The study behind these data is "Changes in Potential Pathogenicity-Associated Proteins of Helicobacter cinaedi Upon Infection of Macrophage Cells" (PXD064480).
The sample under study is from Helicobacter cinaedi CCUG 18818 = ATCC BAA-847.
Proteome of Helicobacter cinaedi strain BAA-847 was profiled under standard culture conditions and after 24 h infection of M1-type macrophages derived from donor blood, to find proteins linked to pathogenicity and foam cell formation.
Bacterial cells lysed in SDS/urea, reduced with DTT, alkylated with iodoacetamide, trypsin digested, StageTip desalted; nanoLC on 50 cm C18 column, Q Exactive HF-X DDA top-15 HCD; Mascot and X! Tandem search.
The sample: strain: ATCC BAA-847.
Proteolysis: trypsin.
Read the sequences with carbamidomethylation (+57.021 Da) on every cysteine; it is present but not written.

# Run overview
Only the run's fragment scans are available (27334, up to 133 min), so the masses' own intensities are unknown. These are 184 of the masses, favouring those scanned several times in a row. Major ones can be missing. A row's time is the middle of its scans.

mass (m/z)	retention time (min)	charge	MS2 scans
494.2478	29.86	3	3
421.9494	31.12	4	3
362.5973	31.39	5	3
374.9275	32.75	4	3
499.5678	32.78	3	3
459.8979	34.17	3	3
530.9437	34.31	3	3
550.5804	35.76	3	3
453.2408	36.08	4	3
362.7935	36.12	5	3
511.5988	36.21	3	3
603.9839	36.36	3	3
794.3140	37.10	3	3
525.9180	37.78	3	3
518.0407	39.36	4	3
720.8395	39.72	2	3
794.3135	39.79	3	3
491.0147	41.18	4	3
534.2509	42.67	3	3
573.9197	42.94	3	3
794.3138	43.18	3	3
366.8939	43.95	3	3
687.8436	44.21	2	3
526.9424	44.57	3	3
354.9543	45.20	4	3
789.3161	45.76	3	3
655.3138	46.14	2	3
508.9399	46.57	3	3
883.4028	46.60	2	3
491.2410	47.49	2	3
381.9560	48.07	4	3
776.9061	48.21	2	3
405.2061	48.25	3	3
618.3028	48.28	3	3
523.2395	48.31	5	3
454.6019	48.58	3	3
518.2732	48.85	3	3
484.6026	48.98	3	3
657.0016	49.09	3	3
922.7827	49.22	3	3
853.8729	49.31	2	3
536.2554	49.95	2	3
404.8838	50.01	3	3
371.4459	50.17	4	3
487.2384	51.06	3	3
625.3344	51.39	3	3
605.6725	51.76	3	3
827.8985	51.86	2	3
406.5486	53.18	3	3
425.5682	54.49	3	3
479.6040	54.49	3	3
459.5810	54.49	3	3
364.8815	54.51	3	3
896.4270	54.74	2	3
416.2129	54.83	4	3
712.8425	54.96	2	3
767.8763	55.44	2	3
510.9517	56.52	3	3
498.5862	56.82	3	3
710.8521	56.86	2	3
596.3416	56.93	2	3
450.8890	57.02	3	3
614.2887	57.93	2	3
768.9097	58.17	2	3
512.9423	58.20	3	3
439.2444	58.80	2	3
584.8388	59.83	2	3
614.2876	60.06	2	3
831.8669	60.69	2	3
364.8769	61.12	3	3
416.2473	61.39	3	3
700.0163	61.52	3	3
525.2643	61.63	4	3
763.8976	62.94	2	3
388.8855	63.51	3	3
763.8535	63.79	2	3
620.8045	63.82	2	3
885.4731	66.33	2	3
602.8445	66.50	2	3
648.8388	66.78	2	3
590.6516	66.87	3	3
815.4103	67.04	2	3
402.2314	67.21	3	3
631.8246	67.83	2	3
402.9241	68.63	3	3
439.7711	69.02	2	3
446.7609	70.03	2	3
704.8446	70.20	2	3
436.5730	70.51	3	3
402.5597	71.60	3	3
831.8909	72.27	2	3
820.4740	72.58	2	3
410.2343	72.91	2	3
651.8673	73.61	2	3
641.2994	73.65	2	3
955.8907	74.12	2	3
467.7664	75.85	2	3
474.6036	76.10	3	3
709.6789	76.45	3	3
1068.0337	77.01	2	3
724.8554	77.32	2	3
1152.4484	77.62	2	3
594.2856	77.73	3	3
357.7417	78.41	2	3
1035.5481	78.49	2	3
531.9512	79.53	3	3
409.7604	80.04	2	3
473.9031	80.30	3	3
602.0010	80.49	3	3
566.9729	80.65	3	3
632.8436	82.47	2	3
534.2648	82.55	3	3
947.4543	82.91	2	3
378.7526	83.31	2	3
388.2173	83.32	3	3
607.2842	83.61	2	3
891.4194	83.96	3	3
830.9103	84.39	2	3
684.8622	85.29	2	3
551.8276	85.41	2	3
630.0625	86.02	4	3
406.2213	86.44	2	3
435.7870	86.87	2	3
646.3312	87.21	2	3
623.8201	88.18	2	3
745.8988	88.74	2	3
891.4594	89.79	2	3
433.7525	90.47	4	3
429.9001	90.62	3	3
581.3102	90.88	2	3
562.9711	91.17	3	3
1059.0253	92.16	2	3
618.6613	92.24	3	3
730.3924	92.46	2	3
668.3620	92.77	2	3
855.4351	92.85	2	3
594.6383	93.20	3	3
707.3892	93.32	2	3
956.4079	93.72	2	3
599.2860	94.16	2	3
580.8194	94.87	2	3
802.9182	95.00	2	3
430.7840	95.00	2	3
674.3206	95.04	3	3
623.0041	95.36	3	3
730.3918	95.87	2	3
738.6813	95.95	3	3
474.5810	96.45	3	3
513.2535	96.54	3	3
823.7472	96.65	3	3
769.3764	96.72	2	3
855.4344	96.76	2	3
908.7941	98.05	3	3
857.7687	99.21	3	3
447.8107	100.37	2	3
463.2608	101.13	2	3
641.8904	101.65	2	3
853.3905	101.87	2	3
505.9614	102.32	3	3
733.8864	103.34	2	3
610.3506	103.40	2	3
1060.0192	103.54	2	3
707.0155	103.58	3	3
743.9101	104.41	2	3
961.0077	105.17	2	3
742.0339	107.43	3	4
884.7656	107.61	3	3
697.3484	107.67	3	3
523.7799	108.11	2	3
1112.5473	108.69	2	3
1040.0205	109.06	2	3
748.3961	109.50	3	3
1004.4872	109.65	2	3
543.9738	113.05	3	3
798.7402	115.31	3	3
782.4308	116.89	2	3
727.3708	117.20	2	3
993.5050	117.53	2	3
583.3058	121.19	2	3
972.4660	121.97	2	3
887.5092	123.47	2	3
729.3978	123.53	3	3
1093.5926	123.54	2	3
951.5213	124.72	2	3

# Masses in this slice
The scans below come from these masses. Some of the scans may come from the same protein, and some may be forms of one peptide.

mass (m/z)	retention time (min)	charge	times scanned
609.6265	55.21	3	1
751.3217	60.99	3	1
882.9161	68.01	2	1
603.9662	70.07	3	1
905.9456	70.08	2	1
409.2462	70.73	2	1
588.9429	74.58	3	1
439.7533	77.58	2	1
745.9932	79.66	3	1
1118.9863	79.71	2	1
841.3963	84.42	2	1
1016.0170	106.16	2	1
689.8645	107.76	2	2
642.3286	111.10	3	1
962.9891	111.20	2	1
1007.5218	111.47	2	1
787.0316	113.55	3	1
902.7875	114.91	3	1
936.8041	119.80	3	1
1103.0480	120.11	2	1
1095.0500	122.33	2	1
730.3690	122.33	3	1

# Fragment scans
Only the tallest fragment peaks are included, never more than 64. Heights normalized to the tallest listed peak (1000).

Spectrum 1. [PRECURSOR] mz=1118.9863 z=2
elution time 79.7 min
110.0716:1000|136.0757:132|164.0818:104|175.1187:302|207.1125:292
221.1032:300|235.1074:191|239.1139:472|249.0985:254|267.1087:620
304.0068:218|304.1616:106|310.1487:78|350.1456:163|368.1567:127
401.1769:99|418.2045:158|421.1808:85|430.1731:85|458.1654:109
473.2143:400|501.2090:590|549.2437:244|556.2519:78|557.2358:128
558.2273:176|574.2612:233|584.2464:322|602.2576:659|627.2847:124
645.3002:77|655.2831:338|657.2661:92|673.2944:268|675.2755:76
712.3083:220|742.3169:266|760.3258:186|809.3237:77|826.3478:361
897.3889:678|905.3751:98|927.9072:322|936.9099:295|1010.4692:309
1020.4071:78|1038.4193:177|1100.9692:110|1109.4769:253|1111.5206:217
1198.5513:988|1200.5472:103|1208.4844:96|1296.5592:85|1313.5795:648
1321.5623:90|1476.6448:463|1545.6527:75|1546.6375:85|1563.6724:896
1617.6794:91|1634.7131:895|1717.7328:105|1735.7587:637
Peaks accounted for:
175.1187 → y1 +R
304.1616 → y2 +E
418.2045 → y3 +N
549.2437 → y4 +M
712.3083 → y5 +Y
826.3478 → y6 +N
897.3889 → y7 +A
1010.4692 → y8 +I
1111.5206 → y9 +T
1198.5513 → y10 +S
1313.5795 → y11 +D
1476.6448 → y12 +Y
1563.6724 → y13 +S
1634.7131 → y14 +A
1735.7587 → y15 +T
936.9099 → y16(2+) +H
235.1074 → b2 +AY
501.2090 → b4 +EH
602.2576 → b5 +T
673.2944 → b6 +A
760.3258 → b7 +S
1038.4193 → b9 +YD
401.1769 → y3-NH3
809.3237 → y6-NH3
1296.5592 → y11-NH3
1545.6527 → y13-H2O
1546.6375 → y13-NH3
1617.6794 → y14-NH3
927.9072 → y16-H2O(2+)
584.2464 → b5-H2O
655.2831 → b6-H2O
742.3169 → b7-H2O
905.3751 → b8-H2O
1020.4071 → b9-H2O
1208.4844 → b11-H2O
1321.5623 → b12-H2O
207.1125 → a2
473.2143 → a4
574.2612 → a5
645.3002 → a6
1109.4769 → precursor-H2O(2+)
221.1032 → internal HT-H2O
239.1139 → internal HT
249.0985 → internal EH-H2O
267.1087 → internal EH
310.1487 → internal HTA
350.1456 → internal EHT-H2O
368.1567 → internal EHT
430.1731 → internal YEH
110.0716 → H immonium
136.0757 → Y immonium
ID: AYEHTASYDSTIANYMNER at M+1, 0.99
Source protein: Bifunctional purine biosynthesis protein PurH (purH, A0AAI8QHP0)

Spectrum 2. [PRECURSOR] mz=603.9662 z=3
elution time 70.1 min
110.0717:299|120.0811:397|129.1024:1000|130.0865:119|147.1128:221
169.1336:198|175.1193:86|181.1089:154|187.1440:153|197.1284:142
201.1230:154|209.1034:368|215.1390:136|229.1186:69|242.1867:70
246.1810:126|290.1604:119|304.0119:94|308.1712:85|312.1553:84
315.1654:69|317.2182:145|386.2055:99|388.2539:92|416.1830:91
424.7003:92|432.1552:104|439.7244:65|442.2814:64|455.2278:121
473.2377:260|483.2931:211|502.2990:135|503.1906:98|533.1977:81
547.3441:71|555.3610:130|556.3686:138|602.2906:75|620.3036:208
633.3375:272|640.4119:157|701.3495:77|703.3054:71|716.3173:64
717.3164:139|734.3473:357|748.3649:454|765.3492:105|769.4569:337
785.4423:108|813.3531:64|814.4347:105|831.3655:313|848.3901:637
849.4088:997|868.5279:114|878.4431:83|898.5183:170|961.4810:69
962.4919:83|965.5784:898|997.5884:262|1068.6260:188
Peaks accounted for:
147.1128 → y1 +K
246.1810 → y2 +V
317.2182 → y3 +A
388.2539 → y4 +A
502.2990 → y5 +N
633.3375 → y6 +M
748.3649 → y7 +D
849.4088 → y8 +T
962.4919 → y9 +L
315.1654 → b3 +KGE
386.2055 → b4 +A
473.2377 → b5 +S
620.3036 → b6 +F
734.3473 → b7 +N
848.3901 → b8 +N
424.7003 → b8(2+)
961.4810 → b9 +L
129.1024 → y1-H2O
130.0865 → y1-NH3
455.2278 → b5-H2O
602.2906 → b6-H2O
717.3164 → b7-NH3
831.3655 → b8-NH3
416.1830 → b8-NH3(2+)
703.3054 → b13-NH3(2+)
187.1440 → internal LT-CO
197.1284 → internal LT-H2O
215.1390 → internal LT
432.1552 → internal DMNA
120.0811 → F immonium
ID: KGEASFNNLTDMNAAVK, 0.99
Source protein: Bifunctional purine biosynthesis protein PurH (purH, A0AAI8QHP0)

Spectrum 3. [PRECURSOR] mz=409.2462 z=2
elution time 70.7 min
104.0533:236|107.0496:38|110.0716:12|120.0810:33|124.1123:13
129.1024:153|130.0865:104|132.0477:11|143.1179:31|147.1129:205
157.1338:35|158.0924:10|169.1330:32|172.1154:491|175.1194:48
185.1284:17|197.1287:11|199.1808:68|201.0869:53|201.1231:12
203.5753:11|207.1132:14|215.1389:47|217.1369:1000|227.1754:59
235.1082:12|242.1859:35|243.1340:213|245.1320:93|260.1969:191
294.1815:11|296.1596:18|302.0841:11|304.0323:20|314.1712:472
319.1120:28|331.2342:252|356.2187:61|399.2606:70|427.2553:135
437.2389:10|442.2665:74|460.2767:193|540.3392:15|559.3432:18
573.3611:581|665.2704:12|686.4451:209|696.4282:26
Peaks accounted for:
147.1129 → y1 +K
260.1969 → y2 +L
331.2342 → y3 +A
460.2767 → y4 +E
573.3611 → y5 +I
686.4451 → y6 +I
245.1320 → b2 +MI
129.1024 → y1-H2O
130.0865 → y1-NH3
242.1859 → y2-H2O
442.2665 → y4-H2O
217.1369 → a2
157.1338 → internal AL-CO
185.1284 → internal AL
199.1808 → internal II-CO
201.0869 → internal EA
215.1389 → internal IE-CO
227.1754 → internal II
243.1340 → internal IE
296.1596 → internal IEA-H2O
314.1712 → internal IEA
356.2187 → internal IIE
427.2553 → internal IIEA
104.0533 → M immonium
ID: MIIEALK, 0.99
Source protein: Bifunctional purine biosynthesis protein PurH (purH, A0AAI8QHP0)

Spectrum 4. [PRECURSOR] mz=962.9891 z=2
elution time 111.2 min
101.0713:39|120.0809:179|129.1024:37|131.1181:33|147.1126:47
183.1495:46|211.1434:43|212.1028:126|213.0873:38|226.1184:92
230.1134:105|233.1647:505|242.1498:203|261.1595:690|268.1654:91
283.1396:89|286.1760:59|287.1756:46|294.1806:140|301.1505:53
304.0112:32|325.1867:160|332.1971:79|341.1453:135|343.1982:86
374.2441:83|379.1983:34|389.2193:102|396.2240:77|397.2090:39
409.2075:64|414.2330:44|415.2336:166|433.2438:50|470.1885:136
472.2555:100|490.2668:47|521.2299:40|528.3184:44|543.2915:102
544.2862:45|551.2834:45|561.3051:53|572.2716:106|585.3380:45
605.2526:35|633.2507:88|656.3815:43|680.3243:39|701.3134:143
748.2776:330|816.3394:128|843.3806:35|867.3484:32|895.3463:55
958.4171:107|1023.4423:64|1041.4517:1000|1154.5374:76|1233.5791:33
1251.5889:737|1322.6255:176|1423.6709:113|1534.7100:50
Peaks accounted for:
147.1126 → y1 +K
294.1806 → y2 +F
409.2075 → y3 +D
572.2716 → y4 +Y
701.3134 → y5 +E
816.3394 → y6 +D
1041.4517 → y8 +PQ
521.2299 → y8(2+)
1154.5374 → y9 +L
1251.5889 → y10 +P
1322.6255 → y11 +A
1423.6709 → y12 +T
261.1595 → b2 +IF
374.2441 → b3 +I
129.1024 → y1-H2O
1023.4423 → y8-H2O
1233.5791 → y10-H2O
1534.7100 → y13-NH3
585.3380 → b5-H2O
656.3815 → b6-H2O
233.1647 → a2
183.1495 → internal PL-CO
211.1434 → internal PL
212.1028 → internal QT-H2O
226.1184 → internal PQ
230.1134 → internal QT
242.1498 → internal IQ
283.1396 → internal QTA-H2O
301.1505 → internal QTA
325.1867 → internal IQT-H2O
341.1453 → internal PQD
343.1982 → internal IQT
389.2193 → internal FIQ
414.2330 → internal IQTA
470.1885 → internal PQDE
490.2668 → internal FIQT
551.2834 → internal PLPQD
633.2507 → internal PQDEY
680.3243 → internal PLPQDE
748.2776 → internal PQDEYD
101.0713 → Q immonium
120.0809 → F immonium
ID: IFIQTAPLPQDEYDFK, 0.99
Source protein: Bifunctional purine biosynthesis protein PurH (purH, A0AAI8QHP0)

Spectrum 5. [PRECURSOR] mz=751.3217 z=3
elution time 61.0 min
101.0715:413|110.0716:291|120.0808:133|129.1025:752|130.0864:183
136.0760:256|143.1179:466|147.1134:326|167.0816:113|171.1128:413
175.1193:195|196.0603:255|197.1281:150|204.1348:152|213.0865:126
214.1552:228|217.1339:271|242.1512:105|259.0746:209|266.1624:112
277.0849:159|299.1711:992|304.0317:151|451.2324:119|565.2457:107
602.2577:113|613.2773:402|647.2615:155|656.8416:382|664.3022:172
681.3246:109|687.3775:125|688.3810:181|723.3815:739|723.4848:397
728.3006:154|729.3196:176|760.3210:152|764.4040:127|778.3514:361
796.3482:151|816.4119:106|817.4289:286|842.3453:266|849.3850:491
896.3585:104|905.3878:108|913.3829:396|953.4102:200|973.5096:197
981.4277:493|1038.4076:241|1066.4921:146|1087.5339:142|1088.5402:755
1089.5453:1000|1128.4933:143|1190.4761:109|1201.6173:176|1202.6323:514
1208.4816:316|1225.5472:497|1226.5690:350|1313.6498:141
Peaks accounted for:
175.1193 → y1 +R
565.2457 → y4 +M(ox)NE
728.3006 → y5 +Y
842.3453 → y6 +N
913.3829 → y7 +A
602.2577 → b5
760.3210 → b7 +AS
1038.4076 → b9 +YD
664.3022 → y5-CH4SO
778.3514 → y6-CH4SO
849.3850 → y7-CH4SO
896.3585 → y7-NH3
905.3878 → b8-H2O
1208.4816 → b11-H2O
110.0716 → H immonium
136.0760 → Y immonium
ID: AYEHTASYDSTIANYM(ox)NER, 0.90
Source protein: Bifunctional purine biosynthesis protein PurH (purH, A0AAI8QHP0)

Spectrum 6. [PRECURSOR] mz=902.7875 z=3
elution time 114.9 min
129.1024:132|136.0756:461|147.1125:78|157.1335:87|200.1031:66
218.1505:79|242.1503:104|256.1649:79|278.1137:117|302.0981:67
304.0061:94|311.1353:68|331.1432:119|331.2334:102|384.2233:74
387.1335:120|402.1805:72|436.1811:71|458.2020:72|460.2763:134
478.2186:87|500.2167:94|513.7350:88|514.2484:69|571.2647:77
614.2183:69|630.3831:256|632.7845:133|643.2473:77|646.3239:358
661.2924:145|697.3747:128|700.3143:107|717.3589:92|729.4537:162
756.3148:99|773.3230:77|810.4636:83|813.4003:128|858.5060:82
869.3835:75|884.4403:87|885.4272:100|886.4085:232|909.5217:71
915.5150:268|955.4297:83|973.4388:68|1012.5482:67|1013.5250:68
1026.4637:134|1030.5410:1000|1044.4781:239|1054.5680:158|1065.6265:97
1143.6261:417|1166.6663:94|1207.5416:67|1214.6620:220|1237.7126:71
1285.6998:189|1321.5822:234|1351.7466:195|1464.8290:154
Peaks accounted for:
147.1125 → y1 +K
218.1505 → y2 +A
331.2334 → y3 +L
460.2763 → y4 +E
630.3831 → y6 +GL
729.4537 → y7 +V
915.5150 → y9 +GE
1030.5410 → y10 +N(deam)
1143.6261 → y11 +I
1214.6620 → y12 +A
1285.6998 → y13 +A
256.1649 → b3 +AAL
384.2233 → b4 +Q
773.3230 → b7 +CDN
886.4085 → b8 +I
973.4388 → b9 +S
1044.4781 → b10 +A
1207.5416 → b11 +Y
1321.5822 → b13 +GG
129.1024 → y1-H2O
869.3835 → b8-NH3
955.4297 → b9-H2O
1026.4637 → b10-H2O
242.1503 → internal LQ
278.1137 → internal YGG
302.0981 → internal N(deam)GE
402.1805 → internal LQC
136.0756 → Y immonium
ID: AALQCDNISAYGGVAAIN(deam)GEVGLELAK at M+1, 0.90
Source protein: Bifunctional purine biosynthesis protein PurH (purH, A0AAI8QHP0)

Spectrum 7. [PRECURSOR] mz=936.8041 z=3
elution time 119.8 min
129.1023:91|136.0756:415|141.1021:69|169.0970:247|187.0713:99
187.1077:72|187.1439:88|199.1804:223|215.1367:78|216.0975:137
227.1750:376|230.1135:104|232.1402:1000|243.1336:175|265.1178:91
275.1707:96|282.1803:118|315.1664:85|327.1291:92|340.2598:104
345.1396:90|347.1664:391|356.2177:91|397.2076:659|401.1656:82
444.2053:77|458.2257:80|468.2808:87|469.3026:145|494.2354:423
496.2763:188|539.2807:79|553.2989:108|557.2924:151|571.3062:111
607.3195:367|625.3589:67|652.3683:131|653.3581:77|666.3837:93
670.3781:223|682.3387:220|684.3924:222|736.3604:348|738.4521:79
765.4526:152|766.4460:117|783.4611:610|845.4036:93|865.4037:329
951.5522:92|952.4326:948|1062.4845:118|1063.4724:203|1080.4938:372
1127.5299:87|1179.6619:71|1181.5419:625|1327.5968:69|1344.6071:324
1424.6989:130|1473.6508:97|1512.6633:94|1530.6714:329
Peaks accounted for:
232.1402 → y2 +GR
347.1664 → y3 +D
494.2354 → y4 +F
607.3195 → y5 +L
736.3604 → y6 +E
865.4037 → y7 +E
952.4326 → y8 +S
1080.4938 → y9 +Q
1181.5419 → y10 +T
1344.6071 → y11 +Y
1473.6508 → y12 +E
1530.6714 → y13 +G
227.1750 → b2 +LL
340.2598 → b3 +L
469.3026 → b4 +E
684.3924 → b6 +SQ
783.4611 → b7 +V
951.5522 → b9 +PA
1179.6619 → b11 +ID
1062.4845 → y9-H2O
1063.4724 → y9-NH3
1512.6633 → y13-H2O
666.3837 → b6-H2O
765.4526 → b7-H2O
199.1804 → a2
141.1021 → internal PA-CO
169.0970 → internal PA
187.0713 → internal GE
215.1367 → internal LE-CO
216.0975 → internal SQ
230.1135 → internal TQ
243.1336 → internal LE
265.1178 → internal YT
282.1803 → internal PAI
315.1664 → internal SQV
327.1291 → internal ESQ-H2O
345.1396 → internal ESQ
356.2177 → internal LLE
397.2076 → internal PAID
401.1656 → internal DVGE
444.2053 → internal ESQV
458.2257 → internal LESQ
496.2763 → internal PAIDV
553.2989 → internal PAIDVG
136.0756 → Y immonium
ID: LLLESQVPAIDVGEYTQSEELFDGR, 0.99
Source protein: Bifunctional purine biosynthesis protein PurH (purH, A0AAI8QHP0)

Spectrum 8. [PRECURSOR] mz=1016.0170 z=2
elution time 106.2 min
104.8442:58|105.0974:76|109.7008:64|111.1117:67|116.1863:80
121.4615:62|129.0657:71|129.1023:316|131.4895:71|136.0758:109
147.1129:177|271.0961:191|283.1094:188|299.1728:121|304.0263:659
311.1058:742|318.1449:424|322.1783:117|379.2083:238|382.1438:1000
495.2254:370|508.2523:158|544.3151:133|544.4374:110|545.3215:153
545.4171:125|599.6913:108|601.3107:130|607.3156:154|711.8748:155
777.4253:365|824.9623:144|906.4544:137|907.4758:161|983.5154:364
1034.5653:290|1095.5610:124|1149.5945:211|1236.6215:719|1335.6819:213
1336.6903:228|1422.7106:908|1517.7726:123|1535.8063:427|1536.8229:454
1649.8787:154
Peaks accounted for:
379.2083 → y3 +FGR
508.2523 → y4 +E
607.3156 → y5 +V
777.4253 → y7 +GI
906.4544 → y8 +E
1034.5653 → y9 +K
1149.5945 → y10 +D
1236.6215 → y11 +S
1335.6819 → y12 +V
1422.7106 → y13 +S
711.8748 → y13(2+)
1535.8063 → y14 +L
824.9623 → y15(2+) +L
311.1058 → b2 +M(ox)Y
382.1438 → b3 +A
495.2254 → b4 +L
1517.7726 → y14-H2O
318.1449 → b3-CH4SO
544.3151 → b5-CH4SO
283.1094 → a2
983.5154 → precursor-CH4SO(2+)
136.0758 → Y immonium
545.3215 → b5-CH4SO 13C
1336.6903 → y12 13C
1536.8229 → y14 13C
ID: M(ox)YALLSVSDKEGIVEFGR at M+1, 0.99
Source protein: Bifunctional purine biosynthesis protein PurH (purH, A0AAI8QHP0)

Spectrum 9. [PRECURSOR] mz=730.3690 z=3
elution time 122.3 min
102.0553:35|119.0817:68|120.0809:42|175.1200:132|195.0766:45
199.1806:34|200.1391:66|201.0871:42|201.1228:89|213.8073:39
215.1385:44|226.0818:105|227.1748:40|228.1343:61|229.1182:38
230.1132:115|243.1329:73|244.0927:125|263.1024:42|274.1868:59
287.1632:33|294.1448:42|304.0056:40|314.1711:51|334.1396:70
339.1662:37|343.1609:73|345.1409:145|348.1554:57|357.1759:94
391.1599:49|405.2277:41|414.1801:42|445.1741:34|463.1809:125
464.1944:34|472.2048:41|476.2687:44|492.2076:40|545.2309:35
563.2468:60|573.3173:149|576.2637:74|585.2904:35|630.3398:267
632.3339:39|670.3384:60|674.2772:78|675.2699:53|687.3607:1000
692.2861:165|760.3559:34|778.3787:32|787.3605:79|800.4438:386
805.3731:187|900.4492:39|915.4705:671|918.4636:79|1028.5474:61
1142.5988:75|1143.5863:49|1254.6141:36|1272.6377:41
Peaks accounted for:
175.1200 → y1 +R
274.1868 → y2 +V
405.2277 → y3 +M
476.2687 → y4 +A
573.3173 → y5 +P
287.1632 → y5(2+)
630.3398 → y6 +G
687.3607 → y7 +G
800.4438 → y8 +I
915.4705 → y9 +D
1028.5474 → y10 +I
1142.5988 → y11 +N
230.1132 → b2 +TQ
345.1409 → b3 +D
492.2076 → b4 +F
563.2468 → b5 +A
692.2861 → b6 +E
805.3731 → b7 +I
918.4636 → b8 +I
670.3384 → y7-NH3
1254.6141 → y12-NH3
545.2309 → b5-H2O
674.2772 → b6-H2O
787.3605 → b7-H2O
900.4492 → b8-H2O
199.1806 → internal II-CO
200.1391 → internal NI-CO
201.0871 → internal AE
201.1228 → internal ID-CO
215.1385 → internal EI-CO
227.1748 → internal II
228.1343 → internal NI
229.1182 → internal ID
243.1329 → internal EI
244.0927 → internal QD
263.1024 → internal DF
314.1711 → internal AEI
334.1396 → internal DFA
339.1662 → internal IEN-H2O
343.1609 → internal NID
348.1554 → internal FAE
357.1759 → internal IEN
391.1599 → internal QDF
463.1809 → internal DFAE
472.2048 → internal ENID
102.0553 → E immonium
120.0809 → F immonium
ID: TQDFAEIIENIDIGGPAMVR, 0.99
Source protein: Bifunctional purine biosynthesis protein PurH (purH, A0AAI8QHP0)

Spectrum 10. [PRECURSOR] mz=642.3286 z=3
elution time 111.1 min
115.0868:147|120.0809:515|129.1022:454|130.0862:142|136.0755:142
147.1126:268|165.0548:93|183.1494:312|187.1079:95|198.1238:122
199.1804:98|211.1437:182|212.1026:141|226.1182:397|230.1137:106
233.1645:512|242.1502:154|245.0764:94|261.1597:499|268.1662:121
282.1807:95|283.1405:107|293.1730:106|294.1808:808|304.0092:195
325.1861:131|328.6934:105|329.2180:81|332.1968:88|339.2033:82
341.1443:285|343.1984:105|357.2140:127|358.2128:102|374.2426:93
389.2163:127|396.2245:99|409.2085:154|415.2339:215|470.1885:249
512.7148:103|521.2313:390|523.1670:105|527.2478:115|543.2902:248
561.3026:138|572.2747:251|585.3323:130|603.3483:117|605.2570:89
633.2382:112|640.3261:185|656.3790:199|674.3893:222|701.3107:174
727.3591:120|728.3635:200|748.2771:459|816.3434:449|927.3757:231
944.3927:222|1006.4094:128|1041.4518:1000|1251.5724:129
Same neutral mass as scan 4, in a different charge state and at about the same time. Recurring here: that scan's y2, y3, y4, y5, y6, y8, y8(2+) and y10.
Peaks accounted for:
147.1126 → y1 +K
294.1808 → y2 +F
409.2085 → y3 +D
572.2747 → y4 +Y
701.3107 → y5 +E
816.3434 → y6 +D
944.3927 → y7 +Q
1041.4518 → y8 +P
521.2313 → y8(2+)
1251.5724 → y10 +PL
261.1597 → b2 +IF
374.2426 → b3 +I
603.3483 → b5 +QT
674.3893 → b6 +A
129.1022 → y1-H2O
130.0862 → y1-NH3
927.3757 → y7-NH3
512.7148 → y8-NH3(2+)
585.3323 → b5-H2O
656.3790 → b6-H2O
233.1645 → a2
183.1494 → internal PL-CO
198.1238 → internal PQ-CO
211.1437 → internal PL
212.1026 → internal QT-H2O
226.1182 → internal PQ
230.1137 → internal QT
242.1502 → internal IQ
245.0764 → internal DE
282.1807 → internal APL
325.1861 → internal IQT-H2O
339.2033 → internal LPQ
341.1443 → internal PQD
343.1984 → internal IQT
389.2163 → internal FIQ
470.1885 → internal PQDE
523.1670 → internal DEYD
748.2771 → internal PQDEYD
120.0809 → F immonium
136.0755 → Y immonium
ID: IFIQTAPLPQDEYDFK, 0.99
Source protein: Bifunctional purine biosynthesis protein PurH (purH, A0AAI8QHP0)

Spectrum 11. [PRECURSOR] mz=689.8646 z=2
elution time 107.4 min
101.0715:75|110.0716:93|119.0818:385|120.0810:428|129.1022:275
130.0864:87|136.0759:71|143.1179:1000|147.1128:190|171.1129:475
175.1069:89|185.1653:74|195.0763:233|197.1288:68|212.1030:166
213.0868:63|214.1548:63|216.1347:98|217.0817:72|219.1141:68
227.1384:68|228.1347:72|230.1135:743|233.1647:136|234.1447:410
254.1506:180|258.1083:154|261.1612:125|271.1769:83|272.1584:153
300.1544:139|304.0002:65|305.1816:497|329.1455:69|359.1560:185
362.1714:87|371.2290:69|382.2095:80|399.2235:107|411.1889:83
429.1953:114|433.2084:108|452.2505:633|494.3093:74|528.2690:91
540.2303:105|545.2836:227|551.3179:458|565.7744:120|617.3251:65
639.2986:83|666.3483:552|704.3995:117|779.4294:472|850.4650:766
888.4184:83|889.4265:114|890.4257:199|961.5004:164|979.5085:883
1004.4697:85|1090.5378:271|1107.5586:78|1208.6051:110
Peaks accounted for:
147.1128 → y1 +K
234.1447 → y2 +S
305.1816 → y3 +A
452.2505 → y4 +F
551.3179 → y5 +V
666.3483 → y6 +D
779.4294 → y7 +L
850.4650 → y8 +A
979.5085 → y9 +E
1107.5586 → y10 +Q
1208.6051 → y11 +T
171.1129 → b2 +GI
272.1584 → b3 +T
129.1022 → y1-H2O
130.0864 → y1-NH3
216.1347 → y2-H2O
961.5004 → y9-H2O
1090.5378 → y10-NH3
545.2836 → y10-H2O(2+)
254.1506 → b3-H2O
382.2095 → b4-H2O
143.1179 → a2
212.1030 → internal TQ-H2O
219.1141 → internal FA
230.1135 → internal TQ
258.1083 → internal QE
300.1544 → internal ALD
329.1455 → internal QEA
359.1560 → internal TQE
362.1714 → internal DVF
399.2235 → internal ALDV
429.1953 → internal EALD
433.2084 → internal DVFA
101.0715 → Q immonium
120.0810 → F immonium
ID: GITQEALDVFASK, 0.99
Source protein: Bifunctional purine biosynthesis protein PurH (purH, A0AAI8QHP0)

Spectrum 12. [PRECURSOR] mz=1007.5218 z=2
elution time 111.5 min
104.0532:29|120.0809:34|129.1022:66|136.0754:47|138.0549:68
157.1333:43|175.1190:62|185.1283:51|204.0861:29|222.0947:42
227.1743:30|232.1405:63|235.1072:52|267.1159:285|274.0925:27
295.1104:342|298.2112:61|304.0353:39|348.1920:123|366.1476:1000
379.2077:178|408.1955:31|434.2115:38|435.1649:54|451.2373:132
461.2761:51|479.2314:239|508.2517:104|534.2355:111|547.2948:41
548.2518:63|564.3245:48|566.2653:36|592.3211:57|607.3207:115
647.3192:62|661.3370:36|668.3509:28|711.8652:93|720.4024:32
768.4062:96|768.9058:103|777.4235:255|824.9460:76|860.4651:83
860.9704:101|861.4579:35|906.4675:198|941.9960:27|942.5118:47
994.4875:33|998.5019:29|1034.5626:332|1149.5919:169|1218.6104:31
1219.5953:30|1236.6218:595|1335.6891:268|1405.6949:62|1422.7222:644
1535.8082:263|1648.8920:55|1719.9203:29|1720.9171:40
Peaks accounted for:
175.1190 → y1 +R
232.1405 → y2 +G
379.2077 → y3 +F
508.2517 → y4 +E
607.3207 → y5 +V
720.4024 → y6 +I
777.4235 → y7 +G
906.4675 → y8 +E
1034.5626 → y9 +K
1149.5919 → y10 +D
1236.6218 → y11 +S
1335.6891 → y12 +V
668.3509 → y12(2+)
1422.7222 → y13 +S
711.8652 → y13(2+)
1535.8082 → y14 +L
768.4062 → y14(2+)
1648.8920 → y15 +L
824.9460 → y15(2+)
1719.9203 → y16 +A
860.4651 → y16(2+)
941.9960 → y17(2+) +Y
295.1104 → b2 +MY
366.1476 → b3 +A
479.2314 → b4 +L
592.3211 → b5 +L
1218.6104 → y11-H2O
1405.6949 → y13-NH3
661.3370 → b6-H2O
1219.5953 → b11-H2O
267.1159 → a2
451.2373 → a4
564.3245 → a5
157.1333 → internal AL-CO
185.1283 → internal AL
227.1743 → internal LL
235.1072 → internal YA
298.2112 → internal ALL
348.1920 → internal YAL
461.2761 → internal YALL
104.0532 → M immonium
120.0809 → F immonium
136.0754 → Y immonium
768.9058 → y14(2+) 13C
860.9704 → y16(2+) 13C
1720.9171 → y16 13C
ID: MYALLSVSDKEGIVEFGR, 0.99
Source protein: Bifunctional purine biosynthesis protein PurH (purH, A0AAI8QHP0)

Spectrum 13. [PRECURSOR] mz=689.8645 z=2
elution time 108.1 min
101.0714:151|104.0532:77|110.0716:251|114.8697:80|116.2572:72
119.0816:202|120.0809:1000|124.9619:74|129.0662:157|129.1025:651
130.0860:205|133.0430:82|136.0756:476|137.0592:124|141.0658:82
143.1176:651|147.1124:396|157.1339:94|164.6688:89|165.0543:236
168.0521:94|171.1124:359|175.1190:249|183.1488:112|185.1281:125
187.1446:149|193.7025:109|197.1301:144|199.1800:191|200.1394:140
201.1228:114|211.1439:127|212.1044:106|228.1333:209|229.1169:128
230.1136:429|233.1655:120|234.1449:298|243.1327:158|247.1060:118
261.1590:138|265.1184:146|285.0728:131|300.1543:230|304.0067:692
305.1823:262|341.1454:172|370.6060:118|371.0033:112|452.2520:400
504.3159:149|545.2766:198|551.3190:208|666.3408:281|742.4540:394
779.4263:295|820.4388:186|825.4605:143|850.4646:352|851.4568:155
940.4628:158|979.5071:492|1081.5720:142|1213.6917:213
Same precursor as scan 11. Shared peaks include scan 11's y2, y3, y4, y5, y6, y7, y8 and y9.
Peaks accounted for:
147.1124 → y1 +K
234.1449 → y2 +S
305.1823 → y3 +A
452.2520 → y4 +F
551.3190 → y5 +V
666.3408 → y6 +D
779.4263 → y7 +L
850.4646 → y8 +A
979.5071 → y9 +E
171.1124 → b2 +GI
129.1025 → y1-H2O
130.0860 → y1-NH3
545.2766 → y10-H2O(2+)
143.1176 → a2
300.1543 → internal ALD
101.0714 → Q immonium
120.0809 → F immonium
ID: GITQEALDVFASK, 0.99
Source protein: Bifunctional purine biosynthesis protein PurH (purH, A0AAI8QHP0)

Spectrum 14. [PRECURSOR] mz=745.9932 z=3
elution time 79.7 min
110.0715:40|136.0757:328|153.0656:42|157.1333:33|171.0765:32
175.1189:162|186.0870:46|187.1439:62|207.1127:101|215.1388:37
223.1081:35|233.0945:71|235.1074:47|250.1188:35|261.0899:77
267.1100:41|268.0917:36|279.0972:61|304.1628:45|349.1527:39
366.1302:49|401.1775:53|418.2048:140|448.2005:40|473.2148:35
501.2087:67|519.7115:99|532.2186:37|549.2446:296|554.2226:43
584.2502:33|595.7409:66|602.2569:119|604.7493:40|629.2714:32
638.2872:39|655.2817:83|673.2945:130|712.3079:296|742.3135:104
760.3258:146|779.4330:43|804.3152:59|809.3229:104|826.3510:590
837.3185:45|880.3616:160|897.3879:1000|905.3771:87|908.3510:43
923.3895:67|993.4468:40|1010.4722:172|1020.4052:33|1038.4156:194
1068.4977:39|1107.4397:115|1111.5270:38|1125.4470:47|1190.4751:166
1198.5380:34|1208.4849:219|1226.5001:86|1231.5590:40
Against scan 5, this peptide measures about 15.99 Da lighter. Shared peaks include that scan's b5, b7, b9 and y1. Moved by the same mass: that scan's y5 to 712.3079, y6 to 826.3510, y7 to 897.3879.
Peaks accounted for:
175.1189 → y1 +R
304.1628 → y2 +E
418.2048 → y3 +N
549.2446 → y4 +M
712.3079 → y5 +Y
826.3510 → y6 +N
897.3879 → y7 +A
1010.4722 → y8 +I
1111.5270 → y9 +T
235.1074 → b2 +AY
501.2087 → b4 +EH
602.2569 → b5 +T
673.2945 → b6 +A
760.3258 → b7 +S
923.3895 → b8 +Y
1038.4156 → b9 +D
519.7115 → b9(2+)
1125.4470 → b10 +S
1226.5001 → b11 +T
401.1775 → y3-NH3
532.2186 → y4-NH3
809.3229 → y6-NH3
880.3616 → y7-NH3
993.4468 → y8-NH3
584.2502 → b5-H2O
655.2817 → b6-H2O
742.3135 → b7-H2O
905.3771 → b8-H2O
1020.4052 → b9-H2O
1107.4397 → b10-H2O
554.2226 → b10-H2O(2+)
1208.4849 → b11-H2O
604.7493 → b11-H2O(2+)
207.1127 → a2
473.2148 → a4
186.0870 → internal AN
187.1439 → internal TI-CO
215.1388 → internal TI
267.1100 → internal EH
279.0972 → internal YD
349.1527 → internal ANY
366.1302 → internal SYD
110.0715 → H immonium
136.0757 → Y immonium
ID: AYEHTASYDSTIANYMNER, 0.99
Source protein: Bifunctional purine biosynthesis protein PurH (purH, A0AAI8QHP0)

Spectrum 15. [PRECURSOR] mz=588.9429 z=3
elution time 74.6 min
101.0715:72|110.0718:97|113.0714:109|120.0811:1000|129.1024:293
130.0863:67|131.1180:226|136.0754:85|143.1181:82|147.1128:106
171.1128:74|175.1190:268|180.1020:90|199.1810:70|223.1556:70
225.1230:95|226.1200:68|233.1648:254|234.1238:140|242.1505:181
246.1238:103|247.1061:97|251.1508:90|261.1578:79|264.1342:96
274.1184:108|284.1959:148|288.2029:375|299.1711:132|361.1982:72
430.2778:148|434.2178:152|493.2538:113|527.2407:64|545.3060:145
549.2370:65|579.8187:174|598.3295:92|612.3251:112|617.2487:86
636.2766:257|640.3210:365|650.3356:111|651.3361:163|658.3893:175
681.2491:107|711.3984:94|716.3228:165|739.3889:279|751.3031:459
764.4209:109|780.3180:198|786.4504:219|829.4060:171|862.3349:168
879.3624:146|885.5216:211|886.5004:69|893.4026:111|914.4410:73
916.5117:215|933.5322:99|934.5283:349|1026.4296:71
Peaks accounted for:
175.1190 → y1 +R
434.2178 → y3 +CV
636.2766 → y5 +SD
751.3031 → y6 +N(deam)
879.3624 → y7 +Q
1026.4296 → y8 +F
251.1508 → b2 +HI
493.2538 → b5 +QGG
640.3210 → b6 +F
739.3889 → b7 +V
862.3349 → y7-NH3
361.1982 → b3-H2O
223.1556 → a2
612.3251 → a6
711.3984 → a7
299.1711 → internal IQG
101.0715 → Q immonium
110.0718 → H immonium
120.0811 → F immonium
ID: HIQGGFVFQN(deam)SDCVR, 0.99
Source protein: Bifunctional purine biosynthesis protein PurH (purH, A0AAI8QHP0)

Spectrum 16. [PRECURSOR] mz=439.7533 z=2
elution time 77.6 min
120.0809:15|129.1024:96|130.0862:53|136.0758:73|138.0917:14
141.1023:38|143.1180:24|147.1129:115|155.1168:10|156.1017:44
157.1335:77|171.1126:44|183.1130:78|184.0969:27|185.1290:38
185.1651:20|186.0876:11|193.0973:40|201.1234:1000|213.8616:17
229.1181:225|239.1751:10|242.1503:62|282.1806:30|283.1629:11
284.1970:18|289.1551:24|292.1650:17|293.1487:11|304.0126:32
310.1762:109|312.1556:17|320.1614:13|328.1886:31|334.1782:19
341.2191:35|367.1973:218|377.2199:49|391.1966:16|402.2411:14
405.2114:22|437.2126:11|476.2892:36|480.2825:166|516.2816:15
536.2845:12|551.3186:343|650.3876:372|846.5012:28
Peaks accounted for:
147.1129 → y1 +K
310.1762 → y2 +Y
367.1973 → y3 +G
480.2825 → y4 +L
551.3186 → y5 +A
650.3876 → y6 +V
229.1181 → b2 +DL
328.1886 → b3 +V
129.1024 → y1-H2O
130.0862 → y1-NH3
292.1650 → y2-H2O
293.1487 → y2-NH3
201.1234 → a2
143.1180 → internal VA-CO
157.1335 → internal AL-CO
171.1126 → internal VA
185.1290 → internal AL
242.1503 → internal ALG
284.1970 → internal LVA
334.1782 → internal LGY
341.2191 → internal VALG
405.2114 → internal ALGY
136.0758 → Y immonium
ID: DLVALGYK, 0.99
Source protein: Bifunctional purine biosynthesis protein PurH (purH, A0AAI8QHP0)

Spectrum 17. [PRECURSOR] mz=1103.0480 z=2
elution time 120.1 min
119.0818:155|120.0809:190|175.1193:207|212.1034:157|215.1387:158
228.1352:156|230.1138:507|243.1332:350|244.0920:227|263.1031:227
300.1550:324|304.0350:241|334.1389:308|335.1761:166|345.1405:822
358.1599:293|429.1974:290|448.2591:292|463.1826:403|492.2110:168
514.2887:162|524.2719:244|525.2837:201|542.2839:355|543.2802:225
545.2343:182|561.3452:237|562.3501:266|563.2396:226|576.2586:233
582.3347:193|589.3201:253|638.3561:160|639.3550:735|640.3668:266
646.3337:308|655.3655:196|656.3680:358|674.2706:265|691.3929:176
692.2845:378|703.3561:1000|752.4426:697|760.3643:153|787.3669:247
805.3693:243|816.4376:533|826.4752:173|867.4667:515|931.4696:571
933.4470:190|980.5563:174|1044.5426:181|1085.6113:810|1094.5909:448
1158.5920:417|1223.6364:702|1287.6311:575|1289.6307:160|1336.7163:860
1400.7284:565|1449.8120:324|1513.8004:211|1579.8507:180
Compared with scan 9, this peptide measures about 16.00 Da heavier. Shared peaks include that scan's b2, b3, b4, b5, b6, b7 and y1. Moved by the same mass: that scan's y5 to 589.3201, y6 to 646.3337, y7 to 703.3561, y8 to 816.4376, y9 to 931.4696.
Peaks accounted for:
175.1193 → y1 +R
589.3201 → y5
646.3337 → y6 +G
703.3561 → y7 +G
816.4376 → y8 +I
931.4696 → y9 +D
1044.5426 → y10 +I
1158.5920 → y11 +N
1287.6311 → y12 +E
1400.7284 → y13 +I
1513.8004 → y14 +I
230.1138 → b2 +TQ
345.1405 → b3 +D
492.2110 → b4 +F
563.2396 → b5 +A
692.2845 → b6 +E
805.3693 → b7 +I
582.3347 → y6-CH4SO
639.3550 → y7-CH4SO
752.4426 → y8-CH4SO
867.4667 → y9-CH4SO
980.5563 → y10-CH4SO
1094.5909 → y11-CH4SO
1223.6364 → y12-CH4SO
1336.7163 → y13-CH4SO
1449.8120 → y14-CH4SO
212.1034 → b2-H2O
545.2343 → b5-H2O
674.2706 → b6-H2O
787.3669 → b7-H2O
228.1352 → internal IGG
334.1389 → internal DFA
463.1826 → internal DFAE
120.0809 → F immonium
ID: TQDFAEIIENIDIGGPAM(ox)VR, 0.99
Source protein: Bifunctional purine biosynthesis protein PurH (purH, A0AAI8QHP0)

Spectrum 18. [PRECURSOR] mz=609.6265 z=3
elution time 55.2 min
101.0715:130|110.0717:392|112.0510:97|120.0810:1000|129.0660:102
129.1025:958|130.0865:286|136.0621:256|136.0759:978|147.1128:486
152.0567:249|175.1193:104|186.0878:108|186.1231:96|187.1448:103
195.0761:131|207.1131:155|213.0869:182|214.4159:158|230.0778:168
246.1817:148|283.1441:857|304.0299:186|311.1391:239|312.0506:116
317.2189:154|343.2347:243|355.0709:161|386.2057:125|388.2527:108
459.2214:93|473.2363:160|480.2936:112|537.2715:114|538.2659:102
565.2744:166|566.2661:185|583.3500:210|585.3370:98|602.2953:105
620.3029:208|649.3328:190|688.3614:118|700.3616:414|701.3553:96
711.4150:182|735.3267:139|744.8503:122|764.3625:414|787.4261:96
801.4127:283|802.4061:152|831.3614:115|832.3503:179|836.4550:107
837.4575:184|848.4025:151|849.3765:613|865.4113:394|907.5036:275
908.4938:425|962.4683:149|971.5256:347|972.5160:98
Against scan 2, the neutral mass is about 16.98 Da heavier. The peaks in common include that scan's b4, b5, b6, y1, y2, y3 and y4.
Peaks accounted for:
147.1128 → y1 +K
246.1817 → y2 +V
317.2189 → y3 +A
388.2527 → y4 +A
649.3328 → y6 +M(ox)N
764.3625 → y7 +D
865.4113 → y8 +T
186.1231 → b2 +KG
386.2057 → b4 +EA
473.2363 → b5 +S
620.3029 → b6 +F
735.3267 → b7 +N(deam)
849.3765 → b8 +N
962.4683 → b9 +L
129.1025 → y1-H2O
130.0865 → y1-NH3
585.3370 → y6-CH4SO
700.3616 → y7-CH4SO
801.4127 → y8-CH4SO
538.2659 → y10-NH3(2+)
602.2953 → b6-H2O
831.3614 → b8-H2O
832.3503 → b8-NH3
120.0810 → F immonium
ID: KGEASFN(deam)NLTDM(ox)NAAVK, 0.85 / KGEASFNN(deam)LTDM(ox)NAAVK, 0.15
Same sequence; the site is what is uncertain.
Source protein: Bifunctional purine biosynthesis protein PurH (purH, A0AAI8QHP0)

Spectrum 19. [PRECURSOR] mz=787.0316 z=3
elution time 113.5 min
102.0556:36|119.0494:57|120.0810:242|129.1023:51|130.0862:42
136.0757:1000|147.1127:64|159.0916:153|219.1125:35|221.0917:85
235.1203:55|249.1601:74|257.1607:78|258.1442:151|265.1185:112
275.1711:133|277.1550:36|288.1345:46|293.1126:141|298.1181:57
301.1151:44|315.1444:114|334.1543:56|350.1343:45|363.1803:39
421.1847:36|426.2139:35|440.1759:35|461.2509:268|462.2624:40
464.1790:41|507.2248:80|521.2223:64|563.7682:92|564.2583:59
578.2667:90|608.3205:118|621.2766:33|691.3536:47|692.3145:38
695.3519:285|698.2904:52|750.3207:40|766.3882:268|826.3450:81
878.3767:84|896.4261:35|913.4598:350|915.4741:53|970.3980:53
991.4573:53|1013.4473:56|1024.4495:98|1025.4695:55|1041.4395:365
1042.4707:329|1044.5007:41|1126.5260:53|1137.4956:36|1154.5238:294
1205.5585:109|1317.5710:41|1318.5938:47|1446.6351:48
Peaks accounted for:
147.1127 → y1 +K
275.1711 → y2 +Q
461.2509 → y3 +W
608.3205 → y4 +F
695.3519 → y5 +S
766.3882 → y6 +A
913.4598 → y7 +F
1205.5585 → y9 +YE
221.0917 → b2 +YG
350.1343 → b3 +E
464.1790 → b4 +N
698.2904 → b6 +PH
826.3450 → b7 +Q
970.3980 → b9 +SG
1041.4395 → b10 +A
521.2223 → b10(2+)
1154.5238 → b11 +L
1446.6351 → b13 +YE
129.1023 → y1-H2O
130.0862 → y1-NH3
257.1607 → y2-H2O
258.1442 → y2-NH3
896.4261 → y7-NH3
1025.4695 → y8-NH3
1137.4956 → b11-NH3
1013.4473 → a10
1126.5260 → a11
219.1125 → internal FA
235.1203 → internal PH
249.1601 → internal LY-CO
265.1185 → internal YE-CO
277.1550 → internal LY
293.1126 → internal YE
301.1151 → internal GEN
315.1444 → internal WQ
334.1543 → internal FW
363.1803 → internal PHQ
421.1847 → internal SFW
578.2667 → internal PHQSGA
102.0556 → E immonium
120.0810 → F immonium
136.0757 → Y immonium
159.0916 → W immonium
ID: YGENPHQSGALYEFASFWQK, 0.99
Source protein: Bifunctional purine biosynthesis protein PurH (purH, A0AAI8QHP0)

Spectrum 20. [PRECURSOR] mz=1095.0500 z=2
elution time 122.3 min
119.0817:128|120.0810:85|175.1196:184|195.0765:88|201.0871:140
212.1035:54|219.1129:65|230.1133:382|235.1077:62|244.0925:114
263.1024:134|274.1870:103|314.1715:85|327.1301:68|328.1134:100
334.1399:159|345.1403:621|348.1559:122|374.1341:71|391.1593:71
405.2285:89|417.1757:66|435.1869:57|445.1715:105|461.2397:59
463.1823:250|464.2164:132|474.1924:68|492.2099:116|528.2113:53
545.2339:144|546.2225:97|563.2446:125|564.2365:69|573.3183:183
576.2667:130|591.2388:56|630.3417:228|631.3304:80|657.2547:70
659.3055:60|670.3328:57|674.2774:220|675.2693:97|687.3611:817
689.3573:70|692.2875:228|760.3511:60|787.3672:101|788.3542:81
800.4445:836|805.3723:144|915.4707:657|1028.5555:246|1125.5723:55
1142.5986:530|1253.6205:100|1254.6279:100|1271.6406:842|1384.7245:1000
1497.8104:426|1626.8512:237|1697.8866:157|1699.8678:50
The same neutral mass as scan 9, in a different charge state and at about the same time. Recurring here: scan 9's y3, y5, y6, y7, y8, y9, y10 and y11.
Peaks accounted for:
175.1196 → y1 +R
274.1870 → y2 +V
405.2285 → y3 +M
573.3183 → y5 +PA
630.3417 → y6 +G
687.3611 → y7 +G
800.4445 → y8 +I
915.4707 → y9 +D
1028.5555 → y10 +I
1142.5986 → y11 +N
1271.6406 → y12 +E
1384.7245 → y13 +I
1497.8104 → y14 +I
1626.8512 → y15 +E
1697.8866 → y16 +A
230.1133 → b2 +TQ
345.1403 → b3 +D
492.2099 → b4 +F
563.2446 → b5 +A
692.2875 → b6 +E
805.3723 → b7 +I
670.3328 → y7-NH3
1125.5723 → y11-NH3
1253.6205 → y12-H2O
212.1035 → b2-H2O
327.1301 → b3-H2O
328.1134 → b3-NH3
545.2339 → b5-H2O
546.2225 → b5-NH3
674.2774 → b6-H2O
787.3672 → b7-H2O
464.2164 → a4
201.0871 → internal AE
219.1129 → internal FA
235.1077 → internal DF-CO
244.0925 → internal QD
263.1024 → internal DF
314.1715 → internal AEI
334.1399 → internal DFA
348.1559 → internal FAE
391.1593 → internal QDF
461.2397 → internal FAEI
463.1823 → internal DFAE
120.0810 → F immonium
1254.6279 → y12-H2O 13C
ID: TQDFAEIIENIDIGGPAMVR, 0.99
Source protein: Bifunctional purine biosynthesis protein PurH (purH, A0AAI8QHP0)

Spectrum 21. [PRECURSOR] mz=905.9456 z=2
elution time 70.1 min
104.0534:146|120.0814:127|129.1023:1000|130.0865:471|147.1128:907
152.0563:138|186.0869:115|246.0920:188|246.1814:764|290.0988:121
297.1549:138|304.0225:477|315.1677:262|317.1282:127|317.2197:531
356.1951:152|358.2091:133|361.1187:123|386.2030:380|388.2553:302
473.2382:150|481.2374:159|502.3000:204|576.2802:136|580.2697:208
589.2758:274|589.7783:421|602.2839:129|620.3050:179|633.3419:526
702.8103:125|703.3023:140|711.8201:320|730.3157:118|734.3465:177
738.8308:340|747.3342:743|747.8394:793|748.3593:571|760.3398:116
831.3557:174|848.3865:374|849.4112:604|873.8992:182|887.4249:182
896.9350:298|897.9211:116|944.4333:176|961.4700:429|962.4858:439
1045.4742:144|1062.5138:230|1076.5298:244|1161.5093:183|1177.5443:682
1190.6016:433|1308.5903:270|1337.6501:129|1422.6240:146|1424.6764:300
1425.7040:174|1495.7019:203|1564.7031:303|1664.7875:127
Peaks accounted for:
147.1128 → y1 +K
246.1814 → y2 +V
317.2197 → y3 +A
388.2553 → y4 +A
502.3000 → y5 +N
633.3419 → y6 +M
748.3593 → y7 +D
849.4112 → y8 +T
962.4858 → y9 +L
1076.5298 → y10 +N
1190.6016 → y11 +N
1337.6501 → y12 +F
1424.6764 → y13 +S
1495.7019 → y14 +A
315.1677 → b3 +KGE
386.2030 → b4 +A
473.2382 → b5 +S
620.3050 → b6 +F
734.3465 → b7 +N
848.3865 → b8 +N
961.4700 → b9 +L
481.2374 → b9(2+)
1062.5138 → b10 +T
1177.5443 → b11 +D
589.2758 → b11(2+)
1308.5903 → b12 +M
1422.6240 → b13 +N
711.8201 → b13(2+)
747.3342 → b14(2+) +A
1564.7031 → b15 +A
129.1023 → y1-H2O
130.0865 → y1-NH3
1664.7875 → y16-NH3
297.1549 → b3-H2O
602.2839 → b6-H2O
831.3557 → b8-NH3
944.4333 → b9-NH3
1045.4742 → b10-NH3
580.2697 → b11-H2O(2+)
702.8103 → b13-H2O(2+)
703.3023 → b13-NH3(2+)
738.8308 → b14-NH3(2+)
358.2091 → a4
896.9350 → precursor-NH3(2+)
186.0869 → internal NA
246.0920 → internal MN
317.1282 → internal MNA
356.1951 → internal NAAV
361.1187 → internal DMN
104.0534 → M immonium
120.0814 → F immonium
589.7783 → b11(2+) 13C
747.8394 → b14(2+) 13C
ID: KGEASFNNLTDMNAAVK at M+1, 0.99
Source protein: Bifunctional purine biosynthesis protein PurH (purH, A0AAI8QHP0)

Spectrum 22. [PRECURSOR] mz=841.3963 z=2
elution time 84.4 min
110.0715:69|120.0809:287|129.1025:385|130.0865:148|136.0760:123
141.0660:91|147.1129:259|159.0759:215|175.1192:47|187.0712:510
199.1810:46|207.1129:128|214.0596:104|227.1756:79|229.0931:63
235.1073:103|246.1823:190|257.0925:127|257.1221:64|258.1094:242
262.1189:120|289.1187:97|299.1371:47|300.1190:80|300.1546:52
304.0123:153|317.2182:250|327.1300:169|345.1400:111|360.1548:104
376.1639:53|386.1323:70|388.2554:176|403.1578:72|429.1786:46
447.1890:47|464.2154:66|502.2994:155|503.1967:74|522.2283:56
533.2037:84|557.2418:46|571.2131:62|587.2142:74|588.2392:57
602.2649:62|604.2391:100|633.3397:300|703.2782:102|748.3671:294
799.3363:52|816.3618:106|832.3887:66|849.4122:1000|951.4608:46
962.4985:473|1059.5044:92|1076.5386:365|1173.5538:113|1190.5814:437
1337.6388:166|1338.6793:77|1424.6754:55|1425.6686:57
Relative to scan 2, the neutral mass is about 128.10 Da lighter. The peaks in common include scan 2's y2, y3, y4, y5, y6, y7, y8 and y9. Shifted by that mass: that scan's b3 to 187.0712 (b2 here), b4 to 258.1094 (b3 here), b5 to 345.1400 (b4 here).
Peaks accounted for:
147.1129 → y1 +K
246.1823 → y2 +V
317.2182 → y3 +A
388.2554 → y4 +A
502.2994 → y5 +N
633.3397 → y6 +M
748.3671 → y7 +D
849.4122 → y8 +T
962.4985 → y9 +L
1076.5386 → y10 +N
1190.5814 → y11 +N
1337.6388 → y12 +F
1424.6754 → y13 +S
187.0712 → b2 +GE
258.1094 → b3 +A
345.1400 → b4 +S
129.1025 → y1-H2O
130.0865 → y1-NH3
1059.5044 → y10-NH3
1173.5538 → y11-NH3
327.1300 → b4-H2O
588.2392 → b6-H2O
159.0759 → a2
832.3887 → precursor-H2O(2+)
207.1129 → internal SF-CO
229.0931 → internal NN
235.1073 → internal SF
257.1221 → internal NAA
262.1189 → internal FN
376.1639 → internal FNN
120.0809 → F immonium
1425.6686 → y13 13C
ID: GEASFNNLTDMNAAVK, 0.99
Source protein: Bifunctional purine biosynthesis protein PurH (purH, A0AAI8QHP0)

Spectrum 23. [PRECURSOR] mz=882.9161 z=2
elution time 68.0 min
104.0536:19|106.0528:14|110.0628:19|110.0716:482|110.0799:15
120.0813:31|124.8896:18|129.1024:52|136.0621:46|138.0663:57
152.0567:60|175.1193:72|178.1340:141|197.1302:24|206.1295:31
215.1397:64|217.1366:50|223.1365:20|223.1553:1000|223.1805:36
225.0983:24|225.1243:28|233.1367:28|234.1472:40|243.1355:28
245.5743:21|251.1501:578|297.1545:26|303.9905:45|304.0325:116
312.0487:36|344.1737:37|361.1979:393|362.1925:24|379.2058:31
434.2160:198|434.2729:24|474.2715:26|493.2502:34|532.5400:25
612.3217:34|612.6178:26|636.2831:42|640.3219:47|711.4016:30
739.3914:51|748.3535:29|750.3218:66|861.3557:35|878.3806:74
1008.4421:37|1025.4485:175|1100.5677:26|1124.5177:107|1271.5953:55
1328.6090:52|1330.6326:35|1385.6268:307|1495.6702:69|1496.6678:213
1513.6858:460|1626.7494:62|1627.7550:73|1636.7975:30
Peaks accounted for:
175.1193 → y1 +R
434.2160 → y3 +CV
636.2831 → y5 +SD
750.3218 → y6 +N
878.3806 → y7 +Q
1025.4485 → y8 +F
1124.5177 → y9 +V
1271.5953 → y10 +F
1328.6090 → y11 +G
1385.6268 → y12 +G
1513.6858 → y13 +Q
251.1501 → b2 +HI
379.2058 → b3 +Q
493.2502 → b5 +GG
640.3219 → b6 +F
739.3914 → b7 +V
1330.6326 → b12
861.3557 → y7-NH3
1495.6702 → y13-H2O
1496.6678 → y13-NH3
233.1367 → b2-H2O
361.1979 → b3-H2O
223.1553 → a2
110.0716 → H immonium
120.0813 → F immonium
ID: HIQGGFVFQNSDCVR at M+1, 0.99
Source protein: Bifunctional purine biosynthesis protein PurH (purH, A0AAI8QHP0)

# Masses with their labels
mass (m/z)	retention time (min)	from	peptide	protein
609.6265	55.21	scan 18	KGEASFN(deam)NLTDM(ox)NAAVK (site uncertain)	purH
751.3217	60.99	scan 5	AYEHTASYDSTIANYM(ox)NER	purH
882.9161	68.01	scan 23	HIQGGFVFQNSDCVR at M+1	purH
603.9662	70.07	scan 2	KGEASFNNLTDMNAAVK	purH
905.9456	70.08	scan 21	KGEASFNNLTDMNAAVK at M+1	purH
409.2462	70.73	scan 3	MIIEALK	purH
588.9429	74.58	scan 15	HIQGGFVFQN(deam)SDCVR	purH
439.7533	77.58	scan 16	DLVALGYK	purH
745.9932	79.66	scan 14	AYEHTASYDSTIANYMNER	purH
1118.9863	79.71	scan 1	AYEHTASYDSTIANYMNER at M+1	purH
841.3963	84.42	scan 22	GEASFNNLTDMNAAVK	purH
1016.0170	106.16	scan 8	M(ox)YALLSVSDKEGIVEFGR at M+1	purH
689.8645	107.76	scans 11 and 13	GITQEALDVFASK	purH
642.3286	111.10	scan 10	IFIQTAPLPQDEYDFK	purH
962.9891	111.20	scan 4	IFIQTAPLPQDEYDFK	purH
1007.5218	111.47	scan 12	MYALLSVSDKEGIVEFGR	purH
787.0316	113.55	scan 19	YGENPHQSGALYEFASFWQK	purH
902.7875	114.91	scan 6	AALQCDNISAYGGVAAIN(deam)GEVGLELAK at M+1	purH
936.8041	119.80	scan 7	LLLESQVPAIDVGEYTQSEELFDGR	purH
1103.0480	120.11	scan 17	TQDFAEIIENIDIGGPAM(ox)VR	purH
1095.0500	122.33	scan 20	TQDFAEIIENIDIGGPAMVR	purH
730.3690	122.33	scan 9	TQDFAEIIENIDIGGPAMVR	purH

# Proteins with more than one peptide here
- Scans 1, 2, 3, 4, 5, 6, 7, 8, 9, 10, 11, 12, 13, 14, 15, 16, 17, 18, 19, 20, 21, 22 and 23: 13 peptides of Bifunctional purine biosynthesis protein PurH (purH, A0AAI8QHP0). These scans cover residues 1-26, 36-60, 110-129, 149-155, 171-189, 210-229, 235-251, 286-312, 326-338 and 343-373 of its 508 residues.